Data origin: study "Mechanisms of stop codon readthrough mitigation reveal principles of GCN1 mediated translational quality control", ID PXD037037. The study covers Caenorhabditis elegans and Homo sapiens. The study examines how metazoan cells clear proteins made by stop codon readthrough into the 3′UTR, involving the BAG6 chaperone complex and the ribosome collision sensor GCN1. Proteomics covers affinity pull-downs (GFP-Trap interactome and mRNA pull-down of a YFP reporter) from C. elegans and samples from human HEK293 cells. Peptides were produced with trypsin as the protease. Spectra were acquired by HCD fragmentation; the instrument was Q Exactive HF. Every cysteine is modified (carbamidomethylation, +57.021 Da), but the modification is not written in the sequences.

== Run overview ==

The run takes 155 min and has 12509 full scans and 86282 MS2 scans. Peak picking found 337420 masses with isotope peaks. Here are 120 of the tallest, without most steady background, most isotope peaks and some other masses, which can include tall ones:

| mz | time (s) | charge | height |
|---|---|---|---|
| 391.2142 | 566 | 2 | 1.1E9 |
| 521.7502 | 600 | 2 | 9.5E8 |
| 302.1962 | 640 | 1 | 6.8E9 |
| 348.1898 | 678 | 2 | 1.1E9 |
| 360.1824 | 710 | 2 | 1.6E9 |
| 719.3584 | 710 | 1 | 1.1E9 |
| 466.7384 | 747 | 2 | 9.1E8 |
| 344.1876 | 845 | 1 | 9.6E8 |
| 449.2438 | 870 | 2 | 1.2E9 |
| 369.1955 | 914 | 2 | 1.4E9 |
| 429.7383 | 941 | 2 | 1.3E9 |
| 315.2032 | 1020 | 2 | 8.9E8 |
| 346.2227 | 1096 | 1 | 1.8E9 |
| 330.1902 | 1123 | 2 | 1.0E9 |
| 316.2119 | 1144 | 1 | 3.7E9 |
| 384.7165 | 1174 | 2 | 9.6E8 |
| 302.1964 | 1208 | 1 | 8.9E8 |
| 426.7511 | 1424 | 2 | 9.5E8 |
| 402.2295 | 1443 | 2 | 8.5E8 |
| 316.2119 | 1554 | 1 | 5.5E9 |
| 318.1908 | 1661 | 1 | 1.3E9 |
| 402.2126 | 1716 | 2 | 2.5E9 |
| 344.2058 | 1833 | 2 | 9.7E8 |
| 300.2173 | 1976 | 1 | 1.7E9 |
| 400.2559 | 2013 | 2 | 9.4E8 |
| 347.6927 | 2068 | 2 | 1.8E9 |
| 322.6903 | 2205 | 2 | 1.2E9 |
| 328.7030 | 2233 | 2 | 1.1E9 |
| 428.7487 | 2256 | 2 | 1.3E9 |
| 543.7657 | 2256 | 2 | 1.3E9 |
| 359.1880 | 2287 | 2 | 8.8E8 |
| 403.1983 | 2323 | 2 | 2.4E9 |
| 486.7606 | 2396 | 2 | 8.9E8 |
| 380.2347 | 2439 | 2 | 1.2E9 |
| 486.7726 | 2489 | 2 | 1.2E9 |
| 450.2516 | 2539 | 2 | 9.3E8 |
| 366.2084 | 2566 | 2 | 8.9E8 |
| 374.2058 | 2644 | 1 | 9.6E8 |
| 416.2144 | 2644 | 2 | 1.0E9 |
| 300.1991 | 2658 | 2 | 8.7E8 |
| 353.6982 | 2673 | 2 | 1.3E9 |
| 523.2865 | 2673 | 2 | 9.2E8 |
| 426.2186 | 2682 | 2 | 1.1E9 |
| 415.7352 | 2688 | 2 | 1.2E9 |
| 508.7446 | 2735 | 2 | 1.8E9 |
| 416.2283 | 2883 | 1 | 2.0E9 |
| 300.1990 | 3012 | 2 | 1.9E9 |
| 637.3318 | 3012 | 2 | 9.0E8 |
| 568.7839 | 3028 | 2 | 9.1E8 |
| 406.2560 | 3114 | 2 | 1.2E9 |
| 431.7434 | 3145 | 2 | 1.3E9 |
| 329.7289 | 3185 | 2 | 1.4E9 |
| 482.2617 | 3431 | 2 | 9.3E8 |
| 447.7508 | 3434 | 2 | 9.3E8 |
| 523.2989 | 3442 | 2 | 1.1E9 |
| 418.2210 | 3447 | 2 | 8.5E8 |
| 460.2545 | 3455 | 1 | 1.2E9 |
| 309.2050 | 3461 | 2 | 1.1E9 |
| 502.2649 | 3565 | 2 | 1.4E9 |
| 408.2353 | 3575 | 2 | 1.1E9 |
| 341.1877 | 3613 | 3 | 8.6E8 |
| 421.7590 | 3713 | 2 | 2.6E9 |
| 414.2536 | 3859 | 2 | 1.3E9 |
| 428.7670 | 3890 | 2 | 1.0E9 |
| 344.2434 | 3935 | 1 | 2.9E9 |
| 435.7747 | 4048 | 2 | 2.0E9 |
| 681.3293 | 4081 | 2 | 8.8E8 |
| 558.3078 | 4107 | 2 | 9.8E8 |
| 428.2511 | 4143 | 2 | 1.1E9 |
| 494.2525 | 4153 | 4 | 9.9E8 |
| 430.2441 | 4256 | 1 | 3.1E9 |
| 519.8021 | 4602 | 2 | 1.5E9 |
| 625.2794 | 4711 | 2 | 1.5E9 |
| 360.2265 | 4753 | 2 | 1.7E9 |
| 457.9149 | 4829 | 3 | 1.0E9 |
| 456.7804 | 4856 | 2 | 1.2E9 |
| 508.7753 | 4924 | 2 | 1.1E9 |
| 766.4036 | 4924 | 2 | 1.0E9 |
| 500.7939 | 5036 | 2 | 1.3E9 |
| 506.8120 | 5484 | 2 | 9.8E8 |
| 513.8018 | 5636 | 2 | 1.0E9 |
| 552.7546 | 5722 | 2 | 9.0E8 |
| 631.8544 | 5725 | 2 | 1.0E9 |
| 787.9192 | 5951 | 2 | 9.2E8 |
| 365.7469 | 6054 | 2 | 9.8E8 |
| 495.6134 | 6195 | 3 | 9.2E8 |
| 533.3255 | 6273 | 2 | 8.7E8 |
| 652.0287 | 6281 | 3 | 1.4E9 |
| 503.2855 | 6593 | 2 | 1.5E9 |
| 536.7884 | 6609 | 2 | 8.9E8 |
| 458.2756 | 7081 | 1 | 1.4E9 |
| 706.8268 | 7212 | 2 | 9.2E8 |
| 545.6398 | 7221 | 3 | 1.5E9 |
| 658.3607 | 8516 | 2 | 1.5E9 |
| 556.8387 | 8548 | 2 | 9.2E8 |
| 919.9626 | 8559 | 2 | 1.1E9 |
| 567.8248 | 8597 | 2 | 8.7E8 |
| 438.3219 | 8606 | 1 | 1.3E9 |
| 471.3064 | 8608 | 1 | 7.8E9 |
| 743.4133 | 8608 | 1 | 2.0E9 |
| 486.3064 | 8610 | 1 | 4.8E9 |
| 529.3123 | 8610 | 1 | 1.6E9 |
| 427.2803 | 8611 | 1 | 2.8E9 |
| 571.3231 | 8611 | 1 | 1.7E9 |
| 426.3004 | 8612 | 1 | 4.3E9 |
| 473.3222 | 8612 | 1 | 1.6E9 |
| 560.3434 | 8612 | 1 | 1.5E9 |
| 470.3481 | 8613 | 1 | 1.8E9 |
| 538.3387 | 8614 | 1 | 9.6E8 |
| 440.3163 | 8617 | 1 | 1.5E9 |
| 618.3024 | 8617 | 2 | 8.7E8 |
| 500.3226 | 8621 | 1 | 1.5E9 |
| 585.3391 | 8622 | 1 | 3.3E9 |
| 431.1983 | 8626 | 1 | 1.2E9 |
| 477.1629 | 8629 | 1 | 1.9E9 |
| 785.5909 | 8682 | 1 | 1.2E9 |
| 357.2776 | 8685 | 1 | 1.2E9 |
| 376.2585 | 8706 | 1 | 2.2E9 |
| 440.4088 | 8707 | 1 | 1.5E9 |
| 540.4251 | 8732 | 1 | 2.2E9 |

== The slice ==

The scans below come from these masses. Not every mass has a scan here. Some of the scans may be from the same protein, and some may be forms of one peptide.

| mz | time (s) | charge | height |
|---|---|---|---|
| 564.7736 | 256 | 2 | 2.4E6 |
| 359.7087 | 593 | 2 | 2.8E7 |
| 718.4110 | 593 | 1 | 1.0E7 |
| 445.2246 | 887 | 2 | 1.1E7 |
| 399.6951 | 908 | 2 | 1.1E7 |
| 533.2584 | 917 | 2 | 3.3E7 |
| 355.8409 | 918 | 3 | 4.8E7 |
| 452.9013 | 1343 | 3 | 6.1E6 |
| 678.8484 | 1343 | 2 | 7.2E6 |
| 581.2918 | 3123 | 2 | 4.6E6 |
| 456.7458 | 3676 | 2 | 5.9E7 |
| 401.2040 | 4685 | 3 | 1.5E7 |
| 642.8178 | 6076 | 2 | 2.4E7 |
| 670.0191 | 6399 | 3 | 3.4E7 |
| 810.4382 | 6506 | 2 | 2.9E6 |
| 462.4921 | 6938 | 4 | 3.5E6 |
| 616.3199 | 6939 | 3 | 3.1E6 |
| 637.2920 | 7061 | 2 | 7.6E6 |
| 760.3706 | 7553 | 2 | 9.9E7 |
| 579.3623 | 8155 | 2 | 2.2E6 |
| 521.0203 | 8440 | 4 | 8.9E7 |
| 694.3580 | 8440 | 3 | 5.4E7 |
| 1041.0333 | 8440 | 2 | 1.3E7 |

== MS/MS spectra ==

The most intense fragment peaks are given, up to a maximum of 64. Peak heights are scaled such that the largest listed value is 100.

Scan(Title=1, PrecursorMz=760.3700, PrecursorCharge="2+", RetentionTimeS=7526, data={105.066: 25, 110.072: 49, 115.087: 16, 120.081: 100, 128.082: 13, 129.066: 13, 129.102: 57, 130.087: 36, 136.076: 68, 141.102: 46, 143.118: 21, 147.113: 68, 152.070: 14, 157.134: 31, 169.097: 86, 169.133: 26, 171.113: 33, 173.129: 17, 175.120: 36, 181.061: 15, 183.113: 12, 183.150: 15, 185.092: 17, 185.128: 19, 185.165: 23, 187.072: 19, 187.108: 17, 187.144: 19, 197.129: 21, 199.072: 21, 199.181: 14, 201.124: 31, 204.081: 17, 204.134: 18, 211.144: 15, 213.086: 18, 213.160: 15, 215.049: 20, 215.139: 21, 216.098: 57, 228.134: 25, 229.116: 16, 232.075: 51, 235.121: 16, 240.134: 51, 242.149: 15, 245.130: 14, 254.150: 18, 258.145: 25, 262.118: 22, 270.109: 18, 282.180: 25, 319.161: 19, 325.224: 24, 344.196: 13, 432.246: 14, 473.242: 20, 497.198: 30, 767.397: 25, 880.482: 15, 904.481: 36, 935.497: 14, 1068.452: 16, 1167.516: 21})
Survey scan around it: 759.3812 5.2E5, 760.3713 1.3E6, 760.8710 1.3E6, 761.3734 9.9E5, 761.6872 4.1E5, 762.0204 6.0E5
Matches: {"ACFNFITYQVEK": 0.90}
Protein: Uncharacterized protein mtre-1 (mtre-1, Q09347)
Interpreted peaks: imm F (120.081), y1-H2O+ (129.102), y1-NH3+ (130.087), imm Y (136.076), y1+ (147.113), a2+ (204.081), b2+ (232.075), y2-H2O+ (258.145), y6+ (767.397), y7+ (880.482)

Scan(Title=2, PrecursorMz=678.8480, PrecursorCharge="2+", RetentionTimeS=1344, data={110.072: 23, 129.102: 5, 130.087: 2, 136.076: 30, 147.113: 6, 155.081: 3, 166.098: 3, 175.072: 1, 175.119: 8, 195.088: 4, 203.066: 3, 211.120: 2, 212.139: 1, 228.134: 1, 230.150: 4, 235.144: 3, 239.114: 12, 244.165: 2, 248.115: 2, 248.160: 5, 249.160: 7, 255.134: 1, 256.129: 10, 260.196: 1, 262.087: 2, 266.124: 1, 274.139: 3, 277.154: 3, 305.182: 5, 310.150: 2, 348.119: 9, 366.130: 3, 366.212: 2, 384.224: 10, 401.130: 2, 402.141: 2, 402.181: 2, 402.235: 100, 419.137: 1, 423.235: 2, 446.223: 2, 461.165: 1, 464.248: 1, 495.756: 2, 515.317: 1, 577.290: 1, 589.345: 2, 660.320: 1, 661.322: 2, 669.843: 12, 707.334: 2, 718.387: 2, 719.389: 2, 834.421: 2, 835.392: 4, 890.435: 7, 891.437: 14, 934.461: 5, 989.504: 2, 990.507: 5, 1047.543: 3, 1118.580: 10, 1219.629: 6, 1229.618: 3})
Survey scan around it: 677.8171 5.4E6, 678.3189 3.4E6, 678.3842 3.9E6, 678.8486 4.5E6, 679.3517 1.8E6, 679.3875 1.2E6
Matches: {"HTALVQNETSTR": 0.99}
Protein: Bifunctional lysine-specific demethylase and histidyl-hydroxylase NO66 (jmjc-1, O01658)
Interpreted peaks: imm H (110.072), y1+ (175.119), a2+ (211.120), b2+ (239.114), b3+ (310.150), b4+ (423.235), y4+ (464.248), parent-H2O++ (669.843), y6+ (707.334), y7+ (835.392), y8+ (934.461), y9+ (1047.543), y10+ (1118.580), y11+ (1219.629)

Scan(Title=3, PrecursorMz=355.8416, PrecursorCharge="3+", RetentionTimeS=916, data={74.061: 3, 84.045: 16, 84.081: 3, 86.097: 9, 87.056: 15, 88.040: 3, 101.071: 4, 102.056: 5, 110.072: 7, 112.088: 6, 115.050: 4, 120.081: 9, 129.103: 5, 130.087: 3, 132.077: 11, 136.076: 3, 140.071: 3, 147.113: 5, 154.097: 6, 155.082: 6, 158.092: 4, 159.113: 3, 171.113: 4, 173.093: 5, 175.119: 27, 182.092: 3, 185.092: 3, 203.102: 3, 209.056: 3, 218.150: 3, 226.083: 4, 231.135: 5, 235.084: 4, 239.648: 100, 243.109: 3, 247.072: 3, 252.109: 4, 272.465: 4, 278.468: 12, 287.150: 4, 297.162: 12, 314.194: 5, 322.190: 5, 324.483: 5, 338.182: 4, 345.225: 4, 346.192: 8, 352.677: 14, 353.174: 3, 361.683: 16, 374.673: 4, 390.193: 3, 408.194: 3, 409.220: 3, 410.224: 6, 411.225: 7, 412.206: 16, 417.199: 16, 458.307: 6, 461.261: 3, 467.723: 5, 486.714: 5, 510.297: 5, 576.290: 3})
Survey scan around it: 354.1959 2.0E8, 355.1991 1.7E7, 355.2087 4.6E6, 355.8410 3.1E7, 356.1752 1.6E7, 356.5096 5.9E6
Matches: {"NQTEDFRR": 0.99}
Protein: Large ribosomal subunit protein eL24 (rpl-24, O01868)
Interpreted peaks: imm T (74.061), imm E-H2O (84.045), a1+ (87.056), imm D (88.040), imm Q (101.071), imm E (102.056), imm R-NH3 (112.088), imm F (120.081), y1-NH3+ (158.092), y1+ (175.119), b2-NH3+ (226.083), y3-NH3++ (231.135), y3++ (239.648), b2+ (243.109), y4++ (297.162), y2-NH3+ (314.194), y5-H2O++ (352.677), y5-NH3++ (353.174), y5++ (361.683), y6++ (412.206), y3-NH3+ (461.261), y7-NH3++ (467.723), y4-NH3+ (576.290)

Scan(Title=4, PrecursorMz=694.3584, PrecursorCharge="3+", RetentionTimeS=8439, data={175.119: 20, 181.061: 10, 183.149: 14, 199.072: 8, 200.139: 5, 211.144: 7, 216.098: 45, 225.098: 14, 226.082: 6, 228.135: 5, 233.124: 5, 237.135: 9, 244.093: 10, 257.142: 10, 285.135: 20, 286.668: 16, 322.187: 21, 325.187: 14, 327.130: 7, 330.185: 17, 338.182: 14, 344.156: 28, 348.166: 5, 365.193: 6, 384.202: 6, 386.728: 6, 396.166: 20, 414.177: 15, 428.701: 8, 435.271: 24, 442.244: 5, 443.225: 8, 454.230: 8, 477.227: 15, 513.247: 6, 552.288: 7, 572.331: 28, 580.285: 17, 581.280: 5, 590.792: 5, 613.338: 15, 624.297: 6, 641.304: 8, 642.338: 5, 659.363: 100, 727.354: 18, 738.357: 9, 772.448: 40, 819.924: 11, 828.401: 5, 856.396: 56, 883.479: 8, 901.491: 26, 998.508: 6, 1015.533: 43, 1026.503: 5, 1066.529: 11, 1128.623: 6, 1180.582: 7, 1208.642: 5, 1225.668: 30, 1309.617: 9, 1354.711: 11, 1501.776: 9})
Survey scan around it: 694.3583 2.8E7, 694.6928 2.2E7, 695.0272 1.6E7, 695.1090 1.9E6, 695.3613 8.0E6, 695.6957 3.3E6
Matches: {"SQQVHFEPLNEISHIFR": 0.99}
Protein: Dolichyl-diphosphooligosaccharide--protein glycosyltransferase subunit 2 (ostd-1, P91390)
Interpreted peaks: y1+ (175.119), PL-CO internal (183.149), b2-NH3+ (199.072), QV-CO internal (200.139), PL internal (211.144), b2+ (216.098), SH internal (225.098), NE-H2O internal (226.082), QV internal (228.135), VH internal (237.135), NE internal (244.093), HF-CO internal (257.142), HF internal (285.135), y4++ (286.668), y2+ (322.187), PLN internal (325.187), b3-NH3+ (327.130), y5++ (330.185), ISH internal (338.182), b3+ (344.156), QVH internal (365.193), VHF internal (384.202), y6++ (386.728), HFE-H2O internal (396.166), HFE internal (414.177), b7++ (428.701), y3+ (435.271), y7-H2O++ (442.244), b4+ (443.225), EPLN internal (454.230), b8++ (477.227), VHFE internal (513.247), a5+ (552.288), y4+ (572.331), b5+ (580.285), b10++ (590.792), y10++ (613.338), y5-NH3+ (642.338), y5+ (659.363), b6+ (727.354), y6+ (772.448), y13++ (819.924), a7+ (828.401), b7+ (856.396), y7-H2O+ (883.479), y7+ (901.491), y8-NH3+ (998.508), y8+ (1015.533), b9+ (1066.529), y9+ (1128.623), b10+ (1180.582), y10-NH3+ (1208.642), y10+ (1225.668), b11+ (1309.617), y11+ (1354.711), y12+ (1501.776)

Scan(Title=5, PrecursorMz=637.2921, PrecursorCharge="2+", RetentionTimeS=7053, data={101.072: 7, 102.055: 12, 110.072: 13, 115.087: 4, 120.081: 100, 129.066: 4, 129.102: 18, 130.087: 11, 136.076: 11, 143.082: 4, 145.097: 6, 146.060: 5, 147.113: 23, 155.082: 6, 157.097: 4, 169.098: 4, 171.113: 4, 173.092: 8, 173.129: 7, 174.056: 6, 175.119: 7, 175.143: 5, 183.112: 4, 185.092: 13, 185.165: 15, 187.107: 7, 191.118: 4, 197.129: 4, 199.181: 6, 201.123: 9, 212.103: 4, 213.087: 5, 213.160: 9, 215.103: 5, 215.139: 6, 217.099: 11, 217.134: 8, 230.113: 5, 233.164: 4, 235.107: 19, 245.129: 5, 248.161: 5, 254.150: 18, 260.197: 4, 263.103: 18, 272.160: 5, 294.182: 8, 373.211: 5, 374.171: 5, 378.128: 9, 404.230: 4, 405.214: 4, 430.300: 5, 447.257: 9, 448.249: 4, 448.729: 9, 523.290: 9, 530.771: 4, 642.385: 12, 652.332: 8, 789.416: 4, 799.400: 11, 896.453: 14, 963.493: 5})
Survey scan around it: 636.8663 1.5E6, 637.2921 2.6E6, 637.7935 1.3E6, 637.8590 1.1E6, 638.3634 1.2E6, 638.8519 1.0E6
Matches: {"FDDPFETQFK": 0.99}
Protein: Uncharacterized protein mtre-1 (mtre-1, Q09347)
Interpreted peaks: imm Q (101.072), imm E (102.055), imm F (120.081), y1-H2O+ (129.102), y1-NH3+ (130.087), y1+ (147.113), DP-CO internal (185.092), TQ-H2O internal (212.103), DP internal (213.087), PF-CO internal (217.134), TQ internal (230.113), a2+ (235.107), PF internal (245.129), b2+ (263.103), y2+ (294.182), PFE internal (374.171), b3+ (378.128), y3-H2O+ (404.230), y3-NH3+ (405.214), y7++ (448.729), y4+ (523.290), y5+ (652.332), y6+ (799.400), y7+ (896.453)

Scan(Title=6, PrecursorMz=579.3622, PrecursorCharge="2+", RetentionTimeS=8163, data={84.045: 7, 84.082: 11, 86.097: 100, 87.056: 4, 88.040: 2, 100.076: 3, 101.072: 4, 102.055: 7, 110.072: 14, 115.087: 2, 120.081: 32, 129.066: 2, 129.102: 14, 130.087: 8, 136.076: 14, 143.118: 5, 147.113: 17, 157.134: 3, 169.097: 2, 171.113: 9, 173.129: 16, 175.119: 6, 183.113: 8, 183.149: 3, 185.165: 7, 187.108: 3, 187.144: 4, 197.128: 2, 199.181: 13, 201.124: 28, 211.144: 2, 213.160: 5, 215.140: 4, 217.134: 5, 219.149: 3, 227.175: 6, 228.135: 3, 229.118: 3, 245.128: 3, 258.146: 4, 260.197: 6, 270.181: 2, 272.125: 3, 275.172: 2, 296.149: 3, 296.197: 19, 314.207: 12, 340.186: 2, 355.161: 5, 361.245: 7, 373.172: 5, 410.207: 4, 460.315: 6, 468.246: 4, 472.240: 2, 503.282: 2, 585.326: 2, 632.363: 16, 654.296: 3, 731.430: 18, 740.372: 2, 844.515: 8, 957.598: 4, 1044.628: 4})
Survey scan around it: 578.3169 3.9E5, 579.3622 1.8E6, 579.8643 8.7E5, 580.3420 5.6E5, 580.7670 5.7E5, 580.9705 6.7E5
Matches: {"ISLLVGDVTIK": 0.99}
Protein: Dolichyl-diphosphooligosaccharide--protein glycosyltransferase subunit 2 (ostd-1, P91390)
Interpreted peaks: imm K-NH3 (84.082), imm L/I (86.097), imm D (88.040), y1-H2O+ (129.102), y1-NH3+ (130.087), y1+ (147.113), a2+ (173.129), b2-H2O+ (183.113), LV-CO internal (185.165), TI-CO internal (187.144), TI-H2O internal (197.128), LL-CO internal (199.181), b2+ (201.124), LV internal (213.160), TI internal (215.140), LL internal (227.175), y2+ (260.197), LVG internal (270.181), VGD internal (272.125), b3-H2O+ (296.197), b3+ (314.207), y3+ (361.245), GDVT internal (373.172), y4+ (460.315), y6+ (632.363), y7+ (731.430), y8+ (844.515), y9+ (957.598), y10+ (1044.628)

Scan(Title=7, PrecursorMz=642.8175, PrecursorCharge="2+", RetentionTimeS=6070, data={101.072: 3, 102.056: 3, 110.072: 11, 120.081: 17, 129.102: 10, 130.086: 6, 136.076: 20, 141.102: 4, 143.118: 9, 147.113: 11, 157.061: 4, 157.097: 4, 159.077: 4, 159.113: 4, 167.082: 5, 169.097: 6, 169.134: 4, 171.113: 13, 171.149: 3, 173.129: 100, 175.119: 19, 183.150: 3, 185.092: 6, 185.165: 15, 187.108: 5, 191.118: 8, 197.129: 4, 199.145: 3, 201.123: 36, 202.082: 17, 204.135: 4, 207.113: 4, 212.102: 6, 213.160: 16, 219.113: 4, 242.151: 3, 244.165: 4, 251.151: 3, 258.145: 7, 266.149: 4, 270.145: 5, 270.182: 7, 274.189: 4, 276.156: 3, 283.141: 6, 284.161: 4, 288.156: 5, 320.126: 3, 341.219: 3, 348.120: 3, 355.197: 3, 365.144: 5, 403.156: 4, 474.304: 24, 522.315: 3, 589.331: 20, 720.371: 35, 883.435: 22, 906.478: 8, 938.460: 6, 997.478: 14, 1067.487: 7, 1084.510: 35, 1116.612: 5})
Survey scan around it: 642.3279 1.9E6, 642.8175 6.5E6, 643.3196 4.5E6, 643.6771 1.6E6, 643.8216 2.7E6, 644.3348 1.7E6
Matches: {"SLSNYMDTVVR": 0.99}
Protein: Retinoid-inducible serine carboxypeptidase (CELE_Y32F6A.5, G5EDP0)
Interpreted peaks: imm Y (136.076), VV-CO internal (171.149), a2+ (173.129), y1+ (175.119), VV internal (199.145), b2+ (201.123), SN internal (202.082), b3-H2O+ (270.145), y2+ (274.189), b3+ (288.156), MDT internal (348.120), SNY internal (365.144), y4+ (474.304), y5+ (589.331), y6+ (720.371), y7+ (883.435), y8+ (997.478), y9-NH3+ (1067.487), y9+ (1084.510)

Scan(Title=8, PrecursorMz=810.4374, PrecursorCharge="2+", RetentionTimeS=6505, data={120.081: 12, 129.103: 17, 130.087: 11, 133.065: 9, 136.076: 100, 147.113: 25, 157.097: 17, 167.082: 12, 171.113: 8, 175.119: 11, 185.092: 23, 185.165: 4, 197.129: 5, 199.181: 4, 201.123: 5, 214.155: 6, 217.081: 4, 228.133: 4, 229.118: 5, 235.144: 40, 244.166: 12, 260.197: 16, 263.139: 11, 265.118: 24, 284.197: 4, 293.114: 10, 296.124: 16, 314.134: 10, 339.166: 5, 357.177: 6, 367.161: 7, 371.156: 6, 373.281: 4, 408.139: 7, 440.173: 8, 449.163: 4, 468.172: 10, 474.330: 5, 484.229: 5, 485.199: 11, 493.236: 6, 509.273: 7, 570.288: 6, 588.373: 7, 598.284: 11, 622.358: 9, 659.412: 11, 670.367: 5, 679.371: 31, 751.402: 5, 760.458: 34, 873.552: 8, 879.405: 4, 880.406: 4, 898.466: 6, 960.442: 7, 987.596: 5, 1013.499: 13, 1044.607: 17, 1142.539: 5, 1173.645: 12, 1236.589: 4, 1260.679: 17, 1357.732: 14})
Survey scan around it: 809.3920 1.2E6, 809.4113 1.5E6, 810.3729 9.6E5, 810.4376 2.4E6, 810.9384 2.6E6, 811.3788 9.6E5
Matches: {"VYPSEGNITANTLLK": 0.99}
Protein: Probable splicing factor, arginine/serine-rich 7 (rsp-7, O01159)
Interpreted peaks: y1-H2O+ (129.103), y1-NH3+ (130.087), imm Y (136.076), y1+ (147.113), PS-CO internal (157.097), PS-H2O internal (167.082), PS internal (185.092), SE internal (217.081), NI internal (228.133), a2+ (235.144), y2+ (260.197), b2+ (263.139), PSE-H2O internal (296.124), PSE internal (314.134), PSEG internal (371.156), y3+ (373.281), y4+ (474.330), PSEGN internal (485.199), y5+ (588.373), PSEGNI internal (598.284), y6+ (659.412), y13-H2O++ (670.367), y13++ (679.371), y7+ (760.458), y8+ (873.552), y9+ (987.596), y10+ (1044.607), y11+ (1173.645), y12+ (1260.679), y13+ (1357.732)

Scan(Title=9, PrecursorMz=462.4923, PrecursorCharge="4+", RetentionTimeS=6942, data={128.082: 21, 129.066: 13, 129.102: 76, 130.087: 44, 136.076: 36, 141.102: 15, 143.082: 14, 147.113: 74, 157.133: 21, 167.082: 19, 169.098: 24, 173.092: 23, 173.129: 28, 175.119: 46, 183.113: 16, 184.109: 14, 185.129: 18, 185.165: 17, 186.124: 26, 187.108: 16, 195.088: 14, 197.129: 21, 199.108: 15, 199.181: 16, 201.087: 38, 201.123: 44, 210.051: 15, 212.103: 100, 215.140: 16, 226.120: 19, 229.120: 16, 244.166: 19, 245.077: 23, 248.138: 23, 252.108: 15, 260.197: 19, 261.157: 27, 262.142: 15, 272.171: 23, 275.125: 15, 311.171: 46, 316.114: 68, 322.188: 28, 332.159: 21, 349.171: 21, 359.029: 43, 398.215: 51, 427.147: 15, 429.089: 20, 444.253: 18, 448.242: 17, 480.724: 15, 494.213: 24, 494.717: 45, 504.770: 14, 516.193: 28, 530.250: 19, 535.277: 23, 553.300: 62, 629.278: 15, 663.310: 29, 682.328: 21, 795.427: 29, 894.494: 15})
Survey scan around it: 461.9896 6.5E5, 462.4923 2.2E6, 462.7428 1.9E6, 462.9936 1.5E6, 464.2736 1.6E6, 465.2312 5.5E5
Matches: {"AEDEALIPNVLFHHNK": 0.99}
Protein: VWFA domain-containing protein (vwa-8, Q19346)
Interpreted peaks: y1-H2O+ (129.102), y1-NH3+ (130.087), y1+ (147.113), a2+ (173.092), b2+ (201.087), y2+ (261.157), PNV internal (311.171), b3+ (316.114), y3+ (398.215), b4-H2O+ (427.147), y8++ (504.770), b5+ (516.193), y4+ (535.277), y9++ (553.300), b6+ (629.278), y6+ (795.427), y7+ (894.494)

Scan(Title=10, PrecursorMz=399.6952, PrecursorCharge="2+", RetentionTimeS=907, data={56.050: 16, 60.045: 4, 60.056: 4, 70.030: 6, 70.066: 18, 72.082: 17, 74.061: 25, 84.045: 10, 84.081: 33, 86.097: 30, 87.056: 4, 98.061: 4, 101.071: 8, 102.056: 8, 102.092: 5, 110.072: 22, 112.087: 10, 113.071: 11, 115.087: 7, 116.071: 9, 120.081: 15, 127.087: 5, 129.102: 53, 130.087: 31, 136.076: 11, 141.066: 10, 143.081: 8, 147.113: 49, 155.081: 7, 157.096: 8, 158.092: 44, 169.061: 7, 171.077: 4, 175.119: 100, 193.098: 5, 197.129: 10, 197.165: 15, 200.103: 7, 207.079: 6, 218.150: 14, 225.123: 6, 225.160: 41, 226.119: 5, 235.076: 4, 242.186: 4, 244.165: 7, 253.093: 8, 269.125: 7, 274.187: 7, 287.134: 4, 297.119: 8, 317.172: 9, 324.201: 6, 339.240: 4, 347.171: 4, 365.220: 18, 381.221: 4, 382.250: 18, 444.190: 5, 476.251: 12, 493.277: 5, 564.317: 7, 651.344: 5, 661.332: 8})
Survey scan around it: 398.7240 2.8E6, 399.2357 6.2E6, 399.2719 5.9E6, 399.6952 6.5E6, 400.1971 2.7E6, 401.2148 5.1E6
Matches: {"M(ox)SAQFAK": 0.99}
Protein: Retinoid-inducible serine carboxypeptidase (CELE_Y32F6A.5, G5EDP0)
Interpreted peaks: imm S (60.045), imm Q-NH3 (84.045), imm K-NH3 (84.081), imm Q (101.071), imm F (120.081), y1-H2O+ (129.102), y1-NH3+ (130.087), y1+ (147.113), b2-CH4SO+ (171.077), a2+ (207.079), y2+ (218.150), b2+ (235.076), SAQ-H2O internal (269.125), SAQ internal (287.134), y6-H2O++ (317.172), AQF internal (347.171), y3+ (365.220), y4-NH3+ (476.251), y4+ (493.277), y5+ (564.317), y6+ (651.344)

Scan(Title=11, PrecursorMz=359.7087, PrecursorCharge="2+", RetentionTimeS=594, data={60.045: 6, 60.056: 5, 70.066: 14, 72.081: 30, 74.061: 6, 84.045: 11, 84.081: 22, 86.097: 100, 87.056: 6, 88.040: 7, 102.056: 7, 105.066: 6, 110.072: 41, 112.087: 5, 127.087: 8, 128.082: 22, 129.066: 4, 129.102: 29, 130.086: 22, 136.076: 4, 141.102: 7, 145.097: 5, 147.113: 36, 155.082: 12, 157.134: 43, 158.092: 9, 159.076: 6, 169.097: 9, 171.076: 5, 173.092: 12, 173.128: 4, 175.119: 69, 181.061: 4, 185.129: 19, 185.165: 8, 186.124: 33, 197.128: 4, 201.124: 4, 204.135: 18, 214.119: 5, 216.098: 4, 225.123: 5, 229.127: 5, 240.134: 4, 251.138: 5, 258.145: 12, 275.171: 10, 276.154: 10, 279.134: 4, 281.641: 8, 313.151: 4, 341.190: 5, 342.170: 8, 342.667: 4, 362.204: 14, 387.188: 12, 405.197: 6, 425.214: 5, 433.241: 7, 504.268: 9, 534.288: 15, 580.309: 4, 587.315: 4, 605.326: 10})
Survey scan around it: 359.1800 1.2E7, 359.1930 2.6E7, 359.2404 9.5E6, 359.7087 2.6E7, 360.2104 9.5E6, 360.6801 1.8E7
Matches: {"LATASAGK": 0.99}
Protein: Ribosome biogenesis regulatory protein homolog (rrsr-1, Q9XVT0)
Interpreted peaks: imm S (60.045), imm T (74.061), imm K-NH3 (84.081), imm L/I (86.097), y1-H2O+ (129.102), y1-NH3+ (130.086), y1+ (147.113), a2+ (157.134), y4-NH3++ (173.092), b2+ (185.129), y2-H2O+ (186.124), y2+ (204.135), SAG internal (216.098), y3-NH3+ (258.145), y3+ (275.171), y4+ (362.204), y5+ (433.241), y6+ (534.288), y7-H2O+ (587.315), y7+ (605.326)

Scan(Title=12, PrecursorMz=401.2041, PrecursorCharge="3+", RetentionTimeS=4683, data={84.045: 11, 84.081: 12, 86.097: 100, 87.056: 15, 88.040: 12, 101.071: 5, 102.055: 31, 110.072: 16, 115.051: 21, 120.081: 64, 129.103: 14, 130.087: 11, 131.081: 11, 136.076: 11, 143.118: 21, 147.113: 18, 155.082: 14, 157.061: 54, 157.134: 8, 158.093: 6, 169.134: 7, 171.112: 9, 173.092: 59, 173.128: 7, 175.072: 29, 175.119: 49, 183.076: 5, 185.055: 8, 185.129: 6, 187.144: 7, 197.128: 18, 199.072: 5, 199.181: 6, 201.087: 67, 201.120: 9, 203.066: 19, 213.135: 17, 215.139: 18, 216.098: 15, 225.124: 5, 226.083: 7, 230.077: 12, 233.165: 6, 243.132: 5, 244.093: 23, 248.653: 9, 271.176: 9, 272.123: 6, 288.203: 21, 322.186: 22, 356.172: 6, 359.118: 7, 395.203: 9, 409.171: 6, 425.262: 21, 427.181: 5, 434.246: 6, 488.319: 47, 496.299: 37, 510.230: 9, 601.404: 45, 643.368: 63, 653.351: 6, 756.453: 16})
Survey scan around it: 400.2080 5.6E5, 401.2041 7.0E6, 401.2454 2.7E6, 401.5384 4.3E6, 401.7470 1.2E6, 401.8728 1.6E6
Matches: {"SDNEIFAHLR": 0.99}
Protein: Uncharacterized protein mtre-1 (mtre-1, Q09347)
Interpreted peaks: imm E-H2O (84.045), imm L/I (86.097), imm N (87.056), imm D (88.040), imm E (102.055), imm H (110.072), imm F (120.081), y1-NH3+ (158.093), a2+ (175.072), y1+ (175.119), b2-H2O+ (185.055), b2+ (203.066), y3++ (213.135), EI-CO internal (215.139), NE-CO internal (216.098), EI-H2O internal (225.124), NE-H2O internal (226.083), DN internal (230.077), EI internal (243.132), NE internal (244.093), y4++ (248.653), y2-NH3+ (271.176), y2+ (288.203), y5++ (322.186), FAH internal (356.172), DNE internal (359.118), parent-H2O+++ (395.203), y3+ (425.262), y7-H2O++ (434.246), y4+ (496.299), y5+ (643.368), y6+ (756.453)

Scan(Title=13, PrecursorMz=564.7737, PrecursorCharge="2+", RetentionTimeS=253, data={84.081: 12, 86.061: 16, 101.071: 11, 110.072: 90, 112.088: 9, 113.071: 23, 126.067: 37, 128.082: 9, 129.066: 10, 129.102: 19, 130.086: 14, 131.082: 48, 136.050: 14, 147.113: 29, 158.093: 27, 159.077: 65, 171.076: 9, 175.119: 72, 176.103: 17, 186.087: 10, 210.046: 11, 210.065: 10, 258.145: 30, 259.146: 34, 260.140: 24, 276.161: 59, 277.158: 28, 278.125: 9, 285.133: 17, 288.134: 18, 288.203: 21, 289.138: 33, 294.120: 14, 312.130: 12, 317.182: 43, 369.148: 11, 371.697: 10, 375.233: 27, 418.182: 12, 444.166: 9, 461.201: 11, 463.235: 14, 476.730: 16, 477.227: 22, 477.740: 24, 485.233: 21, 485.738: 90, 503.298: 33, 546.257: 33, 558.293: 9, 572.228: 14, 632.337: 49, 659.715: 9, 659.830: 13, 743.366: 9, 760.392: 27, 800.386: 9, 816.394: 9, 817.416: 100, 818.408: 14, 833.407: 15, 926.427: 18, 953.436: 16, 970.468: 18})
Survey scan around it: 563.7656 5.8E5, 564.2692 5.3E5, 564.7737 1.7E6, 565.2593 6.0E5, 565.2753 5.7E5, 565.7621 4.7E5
Matches: {"GTH(ox)GQEQVTR": 0.90}
Protein: Large ribosomal subunit protein eL24 (rpl-24, O01868)
Interpreted peaks: imm Q (101.071), imm H (110.072), imm R-NH3 (112.088), a2+ (131.082), y1-NH3+ (158.093), b2+ (159.077), y1+ (175.119), GQ internal (186.087), y2+ (276.161), b3-H2O+ (294.120), b3+ (312.130), b4+ (369.148), y6-H2O++ (371.697), y3+ (375.233), b8-H2O++ (418.182), y8-H2O++ (476.730), y8-NH3++ (477.227), QEQV internal (485.233), y8++ (485.738), y4+ (503.298), y5+ (632.337), y6-NH3+ (743.366), y6+ (760.392), y7-NH3+ (800.386), y7+ (817.416), y8-NH3+ (953.436), y8+ (970.468)

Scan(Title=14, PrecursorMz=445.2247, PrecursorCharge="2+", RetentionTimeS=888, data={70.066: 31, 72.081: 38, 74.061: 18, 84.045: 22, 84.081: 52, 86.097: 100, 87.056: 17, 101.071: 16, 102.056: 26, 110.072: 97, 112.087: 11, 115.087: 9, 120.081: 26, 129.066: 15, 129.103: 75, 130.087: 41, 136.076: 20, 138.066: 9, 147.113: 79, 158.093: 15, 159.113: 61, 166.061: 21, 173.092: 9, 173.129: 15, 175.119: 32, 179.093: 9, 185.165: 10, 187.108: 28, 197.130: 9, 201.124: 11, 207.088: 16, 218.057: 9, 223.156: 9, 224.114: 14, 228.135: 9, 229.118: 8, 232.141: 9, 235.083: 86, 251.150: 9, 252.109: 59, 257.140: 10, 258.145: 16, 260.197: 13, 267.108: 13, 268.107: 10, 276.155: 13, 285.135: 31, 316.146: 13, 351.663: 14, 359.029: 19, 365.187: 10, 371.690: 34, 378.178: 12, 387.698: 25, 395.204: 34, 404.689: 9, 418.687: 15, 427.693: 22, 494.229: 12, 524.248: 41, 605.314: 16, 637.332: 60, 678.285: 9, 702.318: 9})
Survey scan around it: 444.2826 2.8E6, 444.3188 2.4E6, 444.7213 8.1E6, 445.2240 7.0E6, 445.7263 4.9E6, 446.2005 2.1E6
Matches: {"NHLEYGR with an M+1 precursor": 0.99}
Protein: Bifunctional lysine-specific demethylase and histidyl-hydroxylase NO66 (jmjc-1, O01658)
Interpreted peaks: imm E-H2O (84.045), imm L/I (86.097), a1+ (87.056), imm E (102.056), imm H (110.072), imm R-NH3 (112.087), imm Y (136.076), y1-NH3+ (158.093), y1+ (175.119), a2+ (224.114), y2+ (232.141), b2-NH3+ (235.083), b2+ (252.109), y3-NH3+ (378.178), y6++ (387.698), y3+ (395.204), y4+ (524.248), y5+ (637.332)

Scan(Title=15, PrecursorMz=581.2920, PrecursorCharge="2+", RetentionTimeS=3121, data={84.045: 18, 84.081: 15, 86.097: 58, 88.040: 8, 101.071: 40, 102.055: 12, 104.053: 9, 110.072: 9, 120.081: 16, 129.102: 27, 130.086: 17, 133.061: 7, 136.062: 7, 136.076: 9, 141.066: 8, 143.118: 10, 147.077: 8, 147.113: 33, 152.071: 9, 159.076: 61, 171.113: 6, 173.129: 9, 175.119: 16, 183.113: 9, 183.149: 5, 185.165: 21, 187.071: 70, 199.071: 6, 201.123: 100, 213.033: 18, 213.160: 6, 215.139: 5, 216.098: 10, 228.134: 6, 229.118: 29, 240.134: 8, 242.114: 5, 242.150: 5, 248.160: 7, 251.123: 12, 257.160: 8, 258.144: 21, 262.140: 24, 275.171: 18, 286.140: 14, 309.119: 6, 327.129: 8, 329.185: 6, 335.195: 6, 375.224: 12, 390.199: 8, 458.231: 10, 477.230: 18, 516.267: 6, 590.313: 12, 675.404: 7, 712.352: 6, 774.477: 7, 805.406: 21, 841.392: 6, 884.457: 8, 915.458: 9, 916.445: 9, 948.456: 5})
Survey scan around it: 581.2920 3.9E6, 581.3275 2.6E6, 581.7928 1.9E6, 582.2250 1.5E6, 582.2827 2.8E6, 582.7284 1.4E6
Matches: {"DLQSQLSDQK": 0.99}
Protein: Golgin-84 (golg-5, P90970)
Interpreted peaks: imm Q-NH3 (84.045), imm K-NH3 (84.081), imm L/I (86.097), a1+ (88.040), imm Q (101.071), y1-H2O+ (129.102), y1-NH3+ (130.086), y1+ (147.113), a2+ (201.123), b2+ (229.118), y2-H2O+ (257.160), y2-NH3+ (258.144), y2+ (275.171), a3+ (329.185), y3+ (390.199), y8-H2O++ (458.231), y4+ (477.230), y5+ (590.313), y7+ (805.406), y8-H2O+ (915.458), y8-NH3+ (916.445)

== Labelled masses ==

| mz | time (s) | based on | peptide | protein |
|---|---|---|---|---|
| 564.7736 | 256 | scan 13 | GTH(ox)GQEQVTR | rpl-24 |
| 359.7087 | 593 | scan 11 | LATASAGK | rrsr-1 |
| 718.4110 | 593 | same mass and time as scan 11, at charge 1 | LATASAGK | rrsr-1 |
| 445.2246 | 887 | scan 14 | NHLEYGR with an M+1 precursor | jmjc-1 |
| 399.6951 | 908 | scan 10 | M(ox)SAQFAK | Retinoid-inducible serine carboxypeptidase (G5EDP0) |
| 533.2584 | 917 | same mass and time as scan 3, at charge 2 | NQTEDFRR | rpl-24 |
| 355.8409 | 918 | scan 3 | NQTEDFRR | rpl-24 |
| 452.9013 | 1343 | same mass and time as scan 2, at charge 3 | HTALVQNETSTR | jmjc-1 |
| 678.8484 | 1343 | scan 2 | HTALVQNETSTR | jmjc-1 |
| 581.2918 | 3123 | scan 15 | DLQSQLSDQK | golg-5 |
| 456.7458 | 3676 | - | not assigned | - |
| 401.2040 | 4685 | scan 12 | SDNEIFAHLR | mtre-1 |
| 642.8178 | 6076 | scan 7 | SLSNYMDTVVR | Retinoid-inducible serine carboxypeptidase (G5EDP0) |
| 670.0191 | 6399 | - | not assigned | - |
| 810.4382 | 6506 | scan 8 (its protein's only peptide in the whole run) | VYPSEGNITANTLLK | rsp-7 (rests on one peptide) |
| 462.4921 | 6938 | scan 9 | AEDEALIPNVLFHHNK | vwa-8 |
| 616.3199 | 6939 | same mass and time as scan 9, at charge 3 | AEDEALIPNVLFHHNK | vwa-8 |
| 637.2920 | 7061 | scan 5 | FDDPFETQFK | mtre-1 |
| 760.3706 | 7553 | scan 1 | ACFNFITYQVEK | mtre-1 |
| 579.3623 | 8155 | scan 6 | ISLLVGDVTIK | ostd-1 |
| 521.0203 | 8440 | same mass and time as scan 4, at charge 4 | SQQVHFEPLNEISHIFR | ostd-1 |
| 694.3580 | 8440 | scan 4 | SQQVHFEPLNEISHIFR | ostd-1 |
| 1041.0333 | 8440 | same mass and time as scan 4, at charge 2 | SQQVHFEPLNEISHIFR | ostd-1 |

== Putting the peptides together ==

- Scans 1, 5 and 12: 3 peptides of Uncharacterized protein mtre-1 (mtre-1, Q09347). These scans cover residues 96-107 and 133-152 of its 158 residues.
- Scans 2 and 14: 2 peptides of Bifunctional lysine-specific demethylase and histidyl-hydroxylase NO66 (jmjc-1, O01658). These scans cover residues 121-132 and 356-362 of its 748 residues.
- Scans 3 and 13: 2 peptides of Large ribosomal subunit protein eL24 (rpl-24, O01868). These scans cover residues 62-71 and 98-105 of its 159 residues.
- Scans 4 and 6: 2 peptides of Dolichyl-diphosphooligosaccharide--protein glycosyltransferase subunit 2 (ostd-1, P91390). These scans cover residues 129-139 and 163-179 of its 280 residues.
- Scans 7 and 10: 2 peptides of Retinoid-inducible serine carboxypeptidase (CELE_Y32F6A.5, G5EDP0). These scans cover residues 163-169 and 301-311 of its 445 residues.